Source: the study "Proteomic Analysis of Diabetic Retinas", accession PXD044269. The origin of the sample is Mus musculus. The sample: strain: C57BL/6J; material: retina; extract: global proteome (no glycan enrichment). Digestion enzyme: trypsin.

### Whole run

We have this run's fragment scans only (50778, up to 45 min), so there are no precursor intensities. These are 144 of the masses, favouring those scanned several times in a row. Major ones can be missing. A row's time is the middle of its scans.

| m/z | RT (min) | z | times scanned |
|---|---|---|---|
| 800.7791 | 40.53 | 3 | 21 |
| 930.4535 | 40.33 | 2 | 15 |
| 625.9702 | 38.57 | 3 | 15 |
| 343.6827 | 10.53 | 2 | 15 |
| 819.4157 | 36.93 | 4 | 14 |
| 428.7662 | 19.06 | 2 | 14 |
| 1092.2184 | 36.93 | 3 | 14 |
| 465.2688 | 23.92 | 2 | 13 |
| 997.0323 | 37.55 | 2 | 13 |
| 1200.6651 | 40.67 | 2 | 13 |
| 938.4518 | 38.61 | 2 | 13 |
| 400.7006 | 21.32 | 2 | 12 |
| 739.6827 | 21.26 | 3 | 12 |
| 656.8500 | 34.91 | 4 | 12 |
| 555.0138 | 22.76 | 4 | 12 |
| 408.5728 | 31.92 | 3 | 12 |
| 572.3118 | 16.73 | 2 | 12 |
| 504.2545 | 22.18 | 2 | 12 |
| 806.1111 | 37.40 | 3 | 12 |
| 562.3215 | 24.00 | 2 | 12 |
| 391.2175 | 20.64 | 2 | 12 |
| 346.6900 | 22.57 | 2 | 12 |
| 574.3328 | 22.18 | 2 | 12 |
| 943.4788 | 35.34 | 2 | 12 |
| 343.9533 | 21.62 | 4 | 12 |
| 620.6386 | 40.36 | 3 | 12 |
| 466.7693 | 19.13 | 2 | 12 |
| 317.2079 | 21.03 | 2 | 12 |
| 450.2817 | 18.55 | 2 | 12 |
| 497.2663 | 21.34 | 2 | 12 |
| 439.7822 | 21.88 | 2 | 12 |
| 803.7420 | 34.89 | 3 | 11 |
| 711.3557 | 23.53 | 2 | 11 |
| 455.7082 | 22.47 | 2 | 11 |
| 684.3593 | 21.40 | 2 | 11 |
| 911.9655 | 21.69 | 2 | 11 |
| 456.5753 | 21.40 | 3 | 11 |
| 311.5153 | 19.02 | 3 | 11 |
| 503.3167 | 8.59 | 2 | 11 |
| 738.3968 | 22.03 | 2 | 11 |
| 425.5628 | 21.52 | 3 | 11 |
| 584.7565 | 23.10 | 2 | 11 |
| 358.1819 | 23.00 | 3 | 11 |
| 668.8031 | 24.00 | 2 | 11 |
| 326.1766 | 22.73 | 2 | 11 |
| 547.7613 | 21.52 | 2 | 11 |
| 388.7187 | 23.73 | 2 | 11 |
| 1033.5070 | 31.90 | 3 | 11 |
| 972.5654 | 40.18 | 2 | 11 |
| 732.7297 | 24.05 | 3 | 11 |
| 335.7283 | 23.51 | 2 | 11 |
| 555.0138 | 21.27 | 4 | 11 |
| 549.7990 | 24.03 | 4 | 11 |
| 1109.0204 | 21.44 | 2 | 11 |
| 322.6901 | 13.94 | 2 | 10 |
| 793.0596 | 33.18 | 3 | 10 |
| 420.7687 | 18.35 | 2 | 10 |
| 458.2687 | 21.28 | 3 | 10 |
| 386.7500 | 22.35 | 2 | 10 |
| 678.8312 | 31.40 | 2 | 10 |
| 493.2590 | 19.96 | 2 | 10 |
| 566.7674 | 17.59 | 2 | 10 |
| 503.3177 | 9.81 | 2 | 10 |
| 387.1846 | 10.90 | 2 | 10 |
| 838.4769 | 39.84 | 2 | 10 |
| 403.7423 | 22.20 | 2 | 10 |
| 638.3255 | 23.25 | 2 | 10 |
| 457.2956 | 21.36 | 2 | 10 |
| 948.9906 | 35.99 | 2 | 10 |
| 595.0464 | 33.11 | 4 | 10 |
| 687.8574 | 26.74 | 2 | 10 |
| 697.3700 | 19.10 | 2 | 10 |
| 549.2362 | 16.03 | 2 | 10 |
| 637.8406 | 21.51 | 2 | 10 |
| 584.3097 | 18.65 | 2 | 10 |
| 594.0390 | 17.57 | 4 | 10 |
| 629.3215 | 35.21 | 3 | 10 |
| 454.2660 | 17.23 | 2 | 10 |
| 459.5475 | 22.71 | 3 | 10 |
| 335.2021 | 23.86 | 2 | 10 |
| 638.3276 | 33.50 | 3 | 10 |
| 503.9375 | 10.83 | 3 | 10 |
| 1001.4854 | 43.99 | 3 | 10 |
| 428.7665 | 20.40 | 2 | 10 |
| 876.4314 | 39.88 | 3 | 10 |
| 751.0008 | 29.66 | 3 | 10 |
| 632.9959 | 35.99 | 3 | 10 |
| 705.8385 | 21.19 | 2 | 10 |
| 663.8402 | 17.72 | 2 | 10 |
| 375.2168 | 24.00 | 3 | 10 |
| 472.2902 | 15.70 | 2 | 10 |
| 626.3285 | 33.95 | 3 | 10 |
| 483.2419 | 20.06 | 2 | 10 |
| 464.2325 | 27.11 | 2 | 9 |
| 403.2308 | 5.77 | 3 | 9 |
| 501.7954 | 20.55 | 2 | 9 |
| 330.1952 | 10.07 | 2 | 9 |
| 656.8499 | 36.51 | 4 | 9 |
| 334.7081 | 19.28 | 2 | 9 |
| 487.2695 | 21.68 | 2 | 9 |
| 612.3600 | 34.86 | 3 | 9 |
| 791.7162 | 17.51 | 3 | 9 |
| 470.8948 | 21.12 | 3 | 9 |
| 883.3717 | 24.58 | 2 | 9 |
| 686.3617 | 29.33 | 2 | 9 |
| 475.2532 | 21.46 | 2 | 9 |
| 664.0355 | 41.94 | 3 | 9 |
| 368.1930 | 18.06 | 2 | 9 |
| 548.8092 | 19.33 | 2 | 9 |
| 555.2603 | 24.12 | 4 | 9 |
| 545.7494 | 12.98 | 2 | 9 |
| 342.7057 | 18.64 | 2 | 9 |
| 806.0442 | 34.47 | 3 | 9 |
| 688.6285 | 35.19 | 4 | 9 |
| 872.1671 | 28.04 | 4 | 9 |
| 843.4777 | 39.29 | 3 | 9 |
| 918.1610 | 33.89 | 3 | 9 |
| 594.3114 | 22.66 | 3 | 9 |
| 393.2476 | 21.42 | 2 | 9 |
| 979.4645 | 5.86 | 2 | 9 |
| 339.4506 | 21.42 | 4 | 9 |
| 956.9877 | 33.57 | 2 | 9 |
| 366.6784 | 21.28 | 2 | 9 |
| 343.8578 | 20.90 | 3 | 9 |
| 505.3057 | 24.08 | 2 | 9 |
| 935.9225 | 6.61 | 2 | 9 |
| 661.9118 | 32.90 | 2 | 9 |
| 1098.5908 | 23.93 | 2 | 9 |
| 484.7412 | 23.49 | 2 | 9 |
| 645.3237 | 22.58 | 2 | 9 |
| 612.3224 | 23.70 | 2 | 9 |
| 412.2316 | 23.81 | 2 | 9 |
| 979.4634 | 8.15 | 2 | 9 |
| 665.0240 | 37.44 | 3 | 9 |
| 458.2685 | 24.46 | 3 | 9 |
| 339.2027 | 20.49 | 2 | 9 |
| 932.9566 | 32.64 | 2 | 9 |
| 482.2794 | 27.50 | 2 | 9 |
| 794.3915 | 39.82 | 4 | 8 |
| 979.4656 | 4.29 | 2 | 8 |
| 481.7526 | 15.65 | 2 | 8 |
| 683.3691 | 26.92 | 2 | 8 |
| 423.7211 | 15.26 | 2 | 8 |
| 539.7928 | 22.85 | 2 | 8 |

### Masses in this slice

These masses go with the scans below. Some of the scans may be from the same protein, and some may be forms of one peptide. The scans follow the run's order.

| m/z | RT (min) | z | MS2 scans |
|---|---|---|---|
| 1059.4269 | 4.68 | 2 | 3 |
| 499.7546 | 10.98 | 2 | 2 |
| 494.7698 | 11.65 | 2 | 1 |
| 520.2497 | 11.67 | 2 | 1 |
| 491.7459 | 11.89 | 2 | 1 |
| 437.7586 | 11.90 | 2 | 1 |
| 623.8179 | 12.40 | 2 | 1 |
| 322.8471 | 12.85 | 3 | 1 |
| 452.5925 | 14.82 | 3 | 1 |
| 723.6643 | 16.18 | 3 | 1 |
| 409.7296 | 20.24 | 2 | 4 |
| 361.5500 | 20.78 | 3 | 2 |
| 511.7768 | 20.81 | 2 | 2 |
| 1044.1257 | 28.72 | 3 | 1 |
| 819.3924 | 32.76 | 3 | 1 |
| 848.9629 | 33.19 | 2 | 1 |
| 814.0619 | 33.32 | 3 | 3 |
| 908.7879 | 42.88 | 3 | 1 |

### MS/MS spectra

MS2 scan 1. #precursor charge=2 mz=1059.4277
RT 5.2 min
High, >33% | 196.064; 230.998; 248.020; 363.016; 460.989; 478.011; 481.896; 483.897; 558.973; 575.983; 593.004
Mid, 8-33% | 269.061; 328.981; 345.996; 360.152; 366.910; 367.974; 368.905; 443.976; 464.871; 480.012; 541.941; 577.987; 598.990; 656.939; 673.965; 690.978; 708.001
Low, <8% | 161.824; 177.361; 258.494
Possible sequences: no confident match

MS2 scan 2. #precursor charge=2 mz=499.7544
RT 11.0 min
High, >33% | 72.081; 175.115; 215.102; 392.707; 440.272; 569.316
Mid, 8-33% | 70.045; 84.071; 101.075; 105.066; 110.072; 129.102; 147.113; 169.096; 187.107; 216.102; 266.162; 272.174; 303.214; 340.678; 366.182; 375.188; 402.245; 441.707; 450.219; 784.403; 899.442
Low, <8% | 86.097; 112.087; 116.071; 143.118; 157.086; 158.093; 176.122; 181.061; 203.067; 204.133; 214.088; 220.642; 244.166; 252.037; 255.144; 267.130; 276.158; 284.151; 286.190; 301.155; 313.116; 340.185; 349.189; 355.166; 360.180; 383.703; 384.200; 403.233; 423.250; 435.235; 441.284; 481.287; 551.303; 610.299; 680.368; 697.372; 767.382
Possible sequences: not identified

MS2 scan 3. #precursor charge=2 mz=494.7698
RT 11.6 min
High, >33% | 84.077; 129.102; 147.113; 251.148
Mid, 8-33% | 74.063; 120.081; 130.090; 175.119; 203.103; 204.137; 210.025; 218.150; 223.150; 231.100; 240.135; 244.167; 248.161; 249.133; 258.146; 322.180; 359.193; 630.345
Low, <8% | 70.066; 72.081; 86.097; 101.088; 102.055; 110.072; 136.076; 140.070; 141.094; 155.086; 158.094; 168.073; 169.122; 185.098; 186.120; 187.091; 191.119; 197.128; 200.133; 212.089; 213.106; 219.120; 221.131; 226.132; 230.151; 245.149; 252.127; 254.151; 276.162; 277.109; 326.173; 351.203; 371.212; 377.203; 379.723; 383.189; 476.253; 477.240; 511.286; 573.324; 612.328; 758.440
Possible sequences: {"TEKGPVETK": 0.99}
Source protein: Neural cell adhesion molecule 1 (Ncam1, P13595)
Fragment assignments: immonium P = 70.07, immonium V = 72.08, immonium E = 102.06, y_1-H2O = 129.10, y_1 = 147.11, a_2 = 203.10, y_2-H2O = 230.15, b_2 = 231.10, y_2 = 248.16, int(GPV) = 254.15, int(PVE) = 326.17, b_3 = 359.19, y_7-NH3(2+) = 371.21, y_3 = 377.20, y_7(2+) = 379.72, y_5 = 573.32, y_6 = 630.35, y_7 = 758.44

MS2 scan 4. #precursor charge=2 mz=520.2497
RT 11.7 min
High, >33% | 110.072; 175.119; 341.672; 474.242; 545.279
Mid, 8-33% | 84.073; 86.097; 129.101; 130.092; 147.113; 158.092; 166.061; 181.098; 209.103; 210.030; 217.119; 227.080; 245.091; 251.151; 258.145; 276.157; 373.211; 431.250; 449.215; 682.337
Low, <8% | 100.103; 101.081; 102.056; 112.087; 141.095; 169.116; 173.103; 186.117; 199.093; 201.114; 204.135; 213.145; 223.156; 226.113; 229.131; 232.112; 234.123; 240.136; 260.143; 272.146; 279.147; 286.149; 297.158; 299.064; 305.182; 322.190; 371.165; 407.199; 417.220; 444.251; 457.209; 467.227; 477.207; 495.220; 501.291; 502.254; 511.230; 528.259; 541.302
Possible sequences: {"EDIHAGGGGAR": 0.99}
Source protein: Heterogeneous nuclear ribonucleoprotein A0 (Hnrnpa0, Q9CX86)
Fragment assignments: immonium L/I = 86.10, a_1 = 102.06, immonium H = 110.07, immonium R-NH3 = 112.09, y_1-NH3 = 158.09, y_1 = 175.12, int(HA) = 209.10, int(IH-CO) = 223.16, y_2-NH3 = 229.13, int(IH) = 251.15, y_3-NH3 = 286.15, int(IHA) = 322.19, y_8(2+) = 341.67, y_5 = 417.22, a_4 = 467.23, y_6 = 474.24, b_4-H2O = 477.21, b_4 = 495.22, y_7 = 545.28, y_8 = 682.34

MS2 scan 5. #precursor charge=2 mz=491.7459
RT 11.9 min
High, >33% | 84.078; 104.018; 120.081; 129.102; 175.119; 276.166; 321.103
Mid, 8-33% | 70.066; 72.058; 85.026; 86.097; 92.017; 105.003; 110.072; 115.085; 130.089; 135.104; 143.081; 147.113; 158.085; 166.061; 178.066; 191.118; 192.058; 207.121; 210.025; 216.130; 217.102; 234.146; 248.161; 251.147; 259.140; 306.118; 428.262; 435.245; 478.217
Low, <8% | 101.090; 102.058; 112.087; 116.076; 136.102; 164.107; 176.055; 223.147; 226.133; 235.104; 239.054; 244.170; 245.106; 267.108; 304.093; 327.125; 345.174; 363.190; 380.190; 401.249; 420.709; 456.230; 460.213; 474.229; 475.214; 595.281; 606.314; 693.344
Possible sequences: {"AAFSKDESK": 0.99}
Source protein: Neural cell adhesion molecule 1 (Ncam1, P13595)
Fragment assignments: a_2 = 115.09, immonium F = 120.08, y_1-H2O = 129.10, b_2 = 143.08, y_1 = 147.11, y_2-H2O = 216.13, y_2 = 234.15, y_3-H2O = 345.17, y_3 = 363.19, y_7(2+) = 420.71, y_8(2+) = 456.23, y_4 = 478.22, y_5 = 606.31, y_6 = 693.34

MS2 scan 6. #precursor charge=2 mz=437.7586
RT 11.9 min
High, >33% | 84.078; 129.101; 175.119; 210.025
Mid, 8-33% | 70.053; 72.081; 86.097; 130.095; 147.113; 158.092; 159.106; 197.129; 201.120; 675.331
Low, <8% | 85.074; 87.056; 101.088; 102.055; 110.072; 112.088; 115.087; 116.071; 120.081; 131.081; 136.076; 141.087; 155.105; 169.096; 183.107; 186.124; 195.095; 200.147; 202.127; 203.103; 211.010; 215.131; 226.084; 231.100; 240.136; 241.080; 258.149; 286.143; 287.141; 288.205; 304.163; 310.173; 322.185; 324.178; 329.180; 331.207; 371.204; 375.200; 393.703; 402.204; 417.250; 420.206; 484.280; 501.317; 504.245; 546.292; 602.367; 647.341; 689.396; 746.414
Possible sequences: {"KGSTAVGVR": 0.99}
Source protein: Proteasome subunit alpha type-7 (Psma7, Q9Z2U0)
Fragment assignments: immonium V = 72.08, immonium R-NH3 = 112.09, y_1-NH3 = 158.09, b_2-NH3 = 169.10, y_1 = 175.12, b_2 = 186.12, y_3 = 331.21, y_5-NH3 = 484.28, y_5 = 501.32, y_6 = 602.37, y_7 = 689.40, y_8 = 746.41

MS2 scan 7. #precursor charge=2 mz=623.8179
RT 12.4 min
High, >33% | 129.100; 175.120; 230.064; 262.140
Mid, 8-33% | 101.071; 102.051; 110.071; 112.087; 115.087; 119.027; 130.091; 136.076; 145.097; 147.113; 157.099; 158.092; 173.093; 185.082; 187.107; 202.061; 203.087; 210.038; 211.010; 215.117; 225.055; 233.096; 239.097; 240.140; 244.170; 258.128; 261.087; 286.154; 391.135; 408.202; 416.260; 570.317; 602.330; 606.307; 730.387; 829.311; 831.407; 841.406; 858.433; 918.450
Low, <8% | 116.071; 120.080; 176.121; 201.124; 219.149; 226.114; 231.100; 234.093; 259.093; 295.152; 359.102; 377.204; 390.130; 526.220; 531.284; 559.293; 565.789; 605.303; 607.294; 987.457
Possible sequences: {"GVTASSSSPASAPK": 0.90}
Source protein: Neural cell adhesion molecule 1 (Ncam1, P13595)
Fragment assignments: y_1 = 147.11, b_2 = 157.10, y_2 = 244.17, y_6 = 570.32, y_9 = 831.41, y_10 = 918.45

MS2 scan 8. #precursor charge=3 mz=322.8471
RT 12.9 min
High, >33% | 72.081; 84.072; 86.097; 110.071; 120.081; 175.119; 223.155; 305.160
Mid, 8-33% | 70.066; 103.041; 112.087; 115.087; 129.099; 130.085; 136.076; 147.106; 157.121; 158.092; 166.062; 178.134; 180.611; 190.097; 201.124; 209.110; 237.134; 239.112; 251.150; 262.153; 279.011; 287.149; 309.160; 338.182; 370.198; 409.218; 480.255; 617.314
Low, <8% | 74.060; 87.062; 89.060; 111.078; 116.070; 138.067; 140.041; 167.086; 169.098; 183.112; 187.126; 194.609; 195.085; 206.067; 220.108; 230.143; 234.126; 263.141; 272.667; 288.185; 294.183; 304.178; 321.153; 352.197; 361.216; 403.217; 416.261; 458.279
Possible sequences: {"VHIHAAYR": 0.99}
Source protein: Basigin (Bsg, P18572)
Fragment assignments: immonium V = 72.08, immonium L/I = 86.10, immonium H = 110.07, immonium R-NH3 = 112.09, immonium Y = 136.08, y_1-NH3 = 158.09, y_1 = 175.12, int(HI-CO) = 223.16, b_2 = 237.13, int(HI) = 251.15, y_5(2+) = 309.16, y_2-NH3 = 321.15, y_2 = 338.18, y_3 = 409.22, y_4 = 480.26, y_5 = 617.31

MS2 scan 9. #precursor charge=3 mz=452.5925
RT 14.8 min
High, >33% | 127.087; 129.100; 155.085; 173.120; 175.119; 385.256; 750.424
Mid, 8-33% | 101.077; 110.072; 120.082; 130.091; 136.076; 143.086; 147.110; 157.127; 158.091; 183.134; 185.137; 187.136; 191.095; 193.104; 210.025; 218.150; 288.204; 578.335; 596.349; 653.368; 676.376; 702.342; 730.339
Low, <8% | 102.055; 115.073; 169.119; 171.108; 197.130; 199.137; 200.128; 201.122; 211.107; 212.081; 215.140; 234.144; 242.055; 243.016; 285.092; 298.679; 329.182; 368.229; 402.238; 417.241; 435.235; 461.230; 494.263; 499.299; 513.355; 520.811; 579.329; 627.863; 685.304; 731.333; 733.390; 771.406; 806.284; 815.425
Possible sequences: {"TVDREELKPIR": 0.99}
Source protein: Carnitine O-palmitoyltransferase 1, liver isoform (Cpt1a, P97742)
Fragment assignments: immonium E = 102.06, y_1-NH3 = 158.09, y_1 = 175.12, b_2 = 201.12, y_2 = 288.20, y_3-NH3 = 368.23, y_3 = 385.26, y_4 = 513.36, y_8(2+) = 520.81, y_9(2+) = 578.34, y_10(2+) = 627.86, a_6 = 702.34, b_6 = 730.34

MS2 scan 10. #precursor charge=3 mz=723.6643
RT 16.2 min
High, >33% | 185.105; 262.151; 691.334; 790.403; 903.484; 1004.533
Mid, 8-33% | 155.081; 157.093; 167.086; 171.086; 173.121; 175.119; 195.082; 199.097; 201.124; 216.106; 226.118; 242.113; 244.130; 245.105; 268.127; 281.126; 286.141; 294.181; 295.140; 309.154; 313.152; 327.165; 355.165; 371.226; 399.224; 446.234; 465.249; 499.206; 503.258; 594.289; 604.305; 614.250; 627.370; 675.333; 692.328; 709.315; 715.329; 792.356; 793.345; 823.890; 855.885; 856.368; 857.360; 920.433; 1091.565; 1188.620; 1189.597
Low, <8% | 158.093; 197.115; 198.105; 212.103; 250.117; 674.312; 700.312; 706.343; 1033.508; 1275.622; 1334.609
Possible sequences: {"AATTNPSQGEDLKM[+15.9949]DEGNFK": 0.90}
Source protein: Neural cell adhesion molecule 1 (Ncam1, P13595)
Fragment assignments: b_3-H2O = 226.12, b_3 = 244.13, y_2 = 294.18, b_4-H2O = 327.17, y_6(2+) = 355.17, y_4 = 465.25, y_5 = 594.29, y_6 = 709.32, y_7-CH4SO = 792.36, y_15-CH4SO(2+) = 823.89, y_15(2+) = 855.89
Further peaks fit a co-eluting peptide: ATSPSTLVSTGPSSR/2 at m/z 724.37, with y_1 = 175.12, y_2 = 262.15, y_4 = 446.23, y_5 = 503.26, y_6 = 604.31, y_7 = 691.33, y_8 = 790.40, y_10 = 1004.53, y_11 = 1091.57, y_12 = 1188.62

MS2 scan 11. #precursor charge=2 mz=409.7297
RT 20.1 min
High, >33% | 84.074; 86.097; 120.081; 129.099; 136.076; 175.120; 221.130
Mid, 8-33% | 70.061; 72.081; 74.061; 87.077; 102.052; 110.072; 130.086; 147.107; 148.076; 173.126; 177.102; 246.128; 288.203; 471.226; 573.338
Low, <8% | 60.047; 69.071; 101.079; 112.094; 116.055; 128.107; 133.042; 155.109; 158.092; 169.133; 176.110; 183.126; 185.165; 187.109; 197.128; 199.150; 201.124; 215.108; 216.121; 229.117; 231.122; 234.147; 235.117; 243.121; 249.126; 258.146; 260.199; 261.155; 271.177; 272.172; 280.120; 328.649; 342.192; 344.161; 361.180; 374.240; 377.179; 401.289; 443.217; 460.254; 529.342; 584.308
Possible sequences: {"SLGC[+57.0215]LLR": 0.95}
Source protein: Transcription factor Ovo-like 2 (Ovol2, Q8CIV7)
Fragment assignments: immonium L/I = 86.10, immonium C(cam) = 133.04, y_1-NH3 = 158.09, y_1 = 175.12, b_2 = 201.12, b_3 = 258.15, y_2-NH3 = 271.18, y_2 = 288.20, y_3 = 401.29

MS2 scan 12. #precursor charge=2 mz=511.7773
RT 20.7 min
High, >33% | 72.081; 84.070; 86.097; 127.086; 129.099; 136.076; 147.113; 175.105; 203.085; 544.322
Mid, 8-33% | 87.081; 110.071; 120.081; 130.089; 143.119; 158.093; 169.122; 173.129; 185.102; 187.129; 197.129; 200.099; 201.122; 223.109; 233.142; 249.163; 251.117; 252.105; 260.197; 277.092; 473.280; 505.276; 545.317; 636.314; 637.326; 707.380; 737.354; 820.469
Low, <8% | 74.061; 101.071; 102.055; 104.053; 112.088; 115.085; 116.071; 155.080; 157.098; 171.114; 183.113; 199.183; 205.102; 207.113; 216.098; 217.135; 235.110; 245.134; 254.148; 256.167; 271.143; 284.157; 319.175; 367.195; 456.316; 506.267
Possible sequences: {"AMLYAQAVR": 0.99}
Source protein: SURP and G-patch domain-containing protein 2 (Sugp2, Q8CH09)
Fragment assignments: immonium V = 72.08, immonium L/I = 86.10, immonium Q = 101.07, immonium M = 104.05, immonium R-NH3 = 112.09, immonium Y = 136.08, y_1-NH3 = 158.09, b_2 = 203.09, y_4 = 473.28, y_5 = 544.32, y_6 = 707.38, y_7 = 820.47

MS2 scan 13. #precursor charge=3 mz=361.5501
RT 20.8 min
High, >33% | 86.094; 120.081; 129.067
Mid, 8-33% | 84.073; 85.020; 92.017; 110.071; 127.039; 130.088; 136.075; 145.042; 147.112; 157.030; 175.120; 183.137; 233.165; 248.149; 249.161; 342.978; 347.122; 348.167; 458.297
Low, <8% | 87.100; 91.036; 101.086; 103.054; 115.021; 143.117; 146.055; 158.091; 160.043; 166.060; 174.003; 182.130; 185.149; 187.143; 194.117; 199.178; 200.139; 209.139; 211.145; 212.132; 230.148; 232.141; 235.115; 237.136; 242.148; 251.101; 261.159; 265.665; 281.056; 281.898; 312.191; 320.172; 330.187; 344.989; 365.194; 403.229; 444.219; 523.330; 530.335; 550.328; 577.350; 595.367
Possible sequences: not identified

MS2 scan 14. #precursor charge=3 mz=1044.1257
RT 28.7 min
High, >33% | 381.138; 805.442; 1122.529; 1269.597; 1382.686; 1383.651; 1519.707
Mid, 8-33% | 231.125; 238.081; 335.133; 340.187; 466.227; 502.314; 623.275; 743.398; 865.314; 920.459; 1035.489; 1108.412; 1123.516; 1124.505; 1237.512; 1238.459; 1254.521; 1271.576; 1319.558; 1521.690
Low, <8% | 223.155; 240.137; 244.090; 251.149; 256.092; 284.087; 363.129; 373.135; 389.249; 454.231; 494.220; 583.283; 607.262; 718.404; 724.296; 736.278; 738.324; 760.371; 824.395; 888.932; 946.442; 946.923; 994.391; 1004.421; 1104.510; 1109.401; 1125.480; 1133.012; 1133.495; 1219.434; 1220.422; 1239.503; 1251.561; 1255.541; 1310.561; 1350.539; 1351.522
Possible sequences: {"D[-18.0106]GEPIENEEEDDEKHIFSDDSSELTIR": 0.55, "DGE[-18.0106]PIENEEEDDEKHIFSDDSSELTIR": 0.30}
Source protein: Neural cell adhesion molecule 1 (Ncam1, P13595)
Fragment assignments (best match): int(HI-CO) = 223.16, int(EN) = 244.09, int(HI) = 251.15, a_3 = 256.09, b_3 = 284.09, int(EPI) = 340.19, b_4-H2O = 363.13, int(ENE) = 373.14, b_4 = 381.14, y_3 = 389.25, int(PIEN) = 454.23, a_5 = 466.23, b_5 = 494.22, b_6 = 623.28, y_6 = 718.40, y_13(2+) = 760.37, y_7 = 805.44, y_15(2+) = 888.93, y_8 = 920.46, y_16(2+) = 946.44, y_9 = 1035.49, y_10-H2O = 1104.51, y_10 = 1122.53, y_19-NH3(2+) = 1124.51, y_19(2+) = 1133.01, y_11-H2O = 1251.56, y_11 = 1269.60, y_22-NH3(2+) = 1310.56, y_12 = 1382.69

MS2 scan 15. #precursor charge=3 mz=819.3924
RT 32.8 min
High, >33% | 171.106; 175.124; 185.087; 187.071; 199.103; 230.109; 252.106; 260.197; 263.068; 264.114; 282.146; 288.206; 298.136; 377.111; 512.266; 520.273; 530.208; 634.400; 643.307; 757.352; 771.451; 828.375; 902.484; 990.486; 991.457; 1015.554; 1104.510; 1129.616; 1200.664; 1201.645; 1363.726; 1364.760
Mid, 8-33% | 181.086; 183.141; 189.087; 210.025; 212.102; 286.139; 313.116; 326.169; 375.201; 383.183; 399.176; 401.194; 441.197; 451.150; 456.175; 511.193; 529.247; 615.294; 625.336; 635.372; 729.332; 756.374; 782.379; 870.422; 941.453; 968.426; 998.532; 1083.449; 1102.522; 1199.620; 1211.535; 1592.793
Possible sequences: {"STM[+15.9949]DNPTTTQYANLMHNFILK": 0.90}
Source protein: Dynein light chain roadblock-type 1 (Dynlrb1, P62627)
Fragment assignments: b_2 = 189.09, y_2 = 260.20, int(NFI) = 375.20, int(M[+15.9949]DN) = 377.11, int(HNF) = 399.18, b_4 = 451.15, y_5 = 634.40, y_6 = 771.45, y_7 = 902.48, y_9 = 1129.62, y_10 = 1200.66, y_11 = 1363.73

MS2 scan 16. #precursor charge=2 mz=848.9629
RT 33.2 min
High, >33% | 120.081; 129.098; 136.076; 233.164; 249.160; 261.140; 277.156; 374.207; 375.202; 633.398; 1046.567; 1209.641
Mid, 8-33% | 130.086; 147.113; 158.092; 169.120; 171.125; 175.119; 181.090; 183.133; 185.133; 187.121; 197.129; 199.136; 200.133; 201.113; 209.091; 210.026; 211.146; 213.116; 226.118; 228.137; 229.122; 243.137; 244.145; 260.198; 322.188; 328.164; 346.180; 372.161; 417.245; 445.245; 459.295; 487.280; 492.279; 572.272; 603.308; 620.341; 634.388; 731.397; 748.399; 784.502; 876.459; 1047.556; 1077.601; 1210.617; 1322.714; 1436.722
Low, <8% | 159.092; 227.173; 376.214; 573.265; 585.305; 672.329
Possible sequences: {"FINLYGLQQQGIFR": 0.99}
Source protein: SLIT-ROBO Rho GTPase-activating protein 3 (Srgap3, Q812A2)
Fragment assignments: immonium F = 120.08, immonium Y = 136.08, y_1-NH3 = 158.09, y_1 = 175.12, a_2 = 233.16, y_2 = 322.19, b_3 = 375.20, y_5 = 620.34, y_6-NH3 = 731.40, y_6 = 748.40, y_7 = 876.46, y_9 = 1046.57, y_10 = 1209.64, y_11 = 1322.71

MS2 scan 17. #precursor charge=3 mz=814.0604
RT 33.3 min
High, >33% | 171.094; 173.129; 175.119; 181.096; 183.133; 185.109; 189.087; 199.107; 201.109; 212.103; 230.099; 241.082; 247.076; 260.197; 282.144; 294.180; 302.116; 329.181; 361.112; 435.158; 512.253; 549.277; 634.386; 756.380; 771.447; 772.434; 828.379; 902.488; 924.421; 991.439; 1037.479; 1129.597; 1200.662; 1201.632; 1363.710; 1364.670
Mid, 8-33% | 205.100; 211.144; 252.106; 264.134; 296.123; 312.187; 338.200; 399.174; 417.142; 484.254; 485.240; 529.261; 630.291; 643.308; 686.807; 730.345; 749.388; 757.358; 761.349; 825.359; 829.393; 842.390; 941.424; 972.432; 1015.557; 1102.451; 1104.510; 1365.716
Against scan 15, this peptide measures about 16.00 Da lighter. The peaks in common include that scan's b_2, y_2, y_5, y_6, y_7, y_9, y_10 and y_11. Moved by the same mass: that scan's b_4 to 435.16.
Possible sequences: {"STMDNPTTTQYANLMHNFILK": 0.99}
Source protein: Dynein light chain roadblock-type 1 (Dynlrb1, P62627)
Fragment assignments: b_2 = 189.09, y_2 = 260.20, b_3-H2O = 302.12, int(HNF) = 399.17, b_4-H2O = 417.14, b_4 = 435.16, int(PTTTQ) = 529.26, y_5 = 634.39, y_6 = 771.45, y_7 = 902.49, y_8 = 1015.56, y_9 = 1129.60, y_10 = 1200.66, y_11 = 1363.71

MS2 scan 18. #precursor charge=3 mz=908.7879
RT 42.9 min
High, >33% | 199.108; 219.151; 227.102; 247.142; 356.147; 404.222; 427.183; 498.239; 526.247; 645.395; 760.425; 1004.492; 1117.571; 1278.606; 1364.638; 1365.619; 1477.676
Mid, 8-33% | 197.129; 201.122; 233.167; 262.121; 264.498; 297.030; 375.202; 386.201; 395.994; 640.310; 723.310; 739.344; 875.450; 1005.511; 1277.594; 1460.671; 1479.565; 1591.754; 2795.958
Possible sequences: {"VFTPEEAVNFILSC[+57.0215]LEDDKIQTR": 0.90}
Source protein: Integrin-linked kinase-associated serine/threonine phosphatase 2C (Ilkap, Q8R0F6)
Fragment assignments: b_2 = 247.14, int(NFI) = 375.20, y_3 = 404.22, int(PEEAV) = 526.25, y_5 = 645.40, y_6 = 760.43, y_7 = 875.45, y_8 = 1004.49, y_9 = 1117.57, y_10 = 1277.59, y_10 13C = 1278.61, y_11 = 1364.64

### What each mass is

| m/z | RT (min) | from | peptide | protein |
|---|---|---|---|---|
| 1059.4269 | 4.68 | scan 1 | unknown | - |
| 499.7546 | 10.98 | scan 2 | unknown | - |
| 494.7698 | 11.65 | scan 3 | TEKGPVETK | Ncam1 |
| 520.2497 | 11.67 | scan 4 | EDIHAGGGGAR | Hnrnpa0 |
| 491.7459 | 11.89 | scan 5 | AAFSKDESK | Ncam1 |
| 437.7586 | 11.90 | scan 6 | KGSTAVGVR | Psma7 |
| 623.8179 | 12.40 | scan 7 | GVTASSSSPASAPK | Ncam1 |
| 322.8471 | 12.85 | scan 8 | VHIHAAYR | Bsg |
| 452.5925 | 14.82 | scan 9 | TVDREELKPIR | Cpt1a |
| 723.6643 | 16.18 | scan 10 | AATTNPSQGEDLKM[+15.9949]DEGNFK | Ncam1 |
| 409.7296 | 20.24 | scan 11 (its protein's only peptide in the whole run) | SLGC[+57.0215]LLR | Ovol2 (rests on one peptide) |
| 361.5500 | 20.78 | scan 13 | unknown | - |
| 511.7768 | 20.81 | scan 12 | AMLYAQAVR | Sugp2 |
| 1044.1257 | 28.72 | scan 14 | D[-18.0106]GEPIENEEEDDEKHIFSDDSSELTIR (site uncertain) | Ncam1 |
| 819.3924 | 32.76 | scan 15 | STM[+15.9949]DNPTTTQYANLMHNFILK | Dynlrb1 |
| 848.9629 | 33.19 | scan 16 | FINLYGLQQQGIFR | Srgap3 |
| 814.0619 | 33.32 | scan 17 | STMDNPTTTQYANLMHNFILK | Dynlrb1 |
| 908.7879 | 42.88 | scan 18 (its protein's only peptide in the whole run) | VFTPEEAVNFILSC[+57.0215]LEDDKIQTR | Ilkap (rests on one peptide) |

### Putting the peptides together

- Scans 3, 5, 7, 10 and 14: 5 peptides of Neural cell adhesion molecule 1 (Ncam1, P13595). These scans cover residues 250-276, 767-775, 880-893, 1010-1029 and 1075-1083 of its 1115 residues.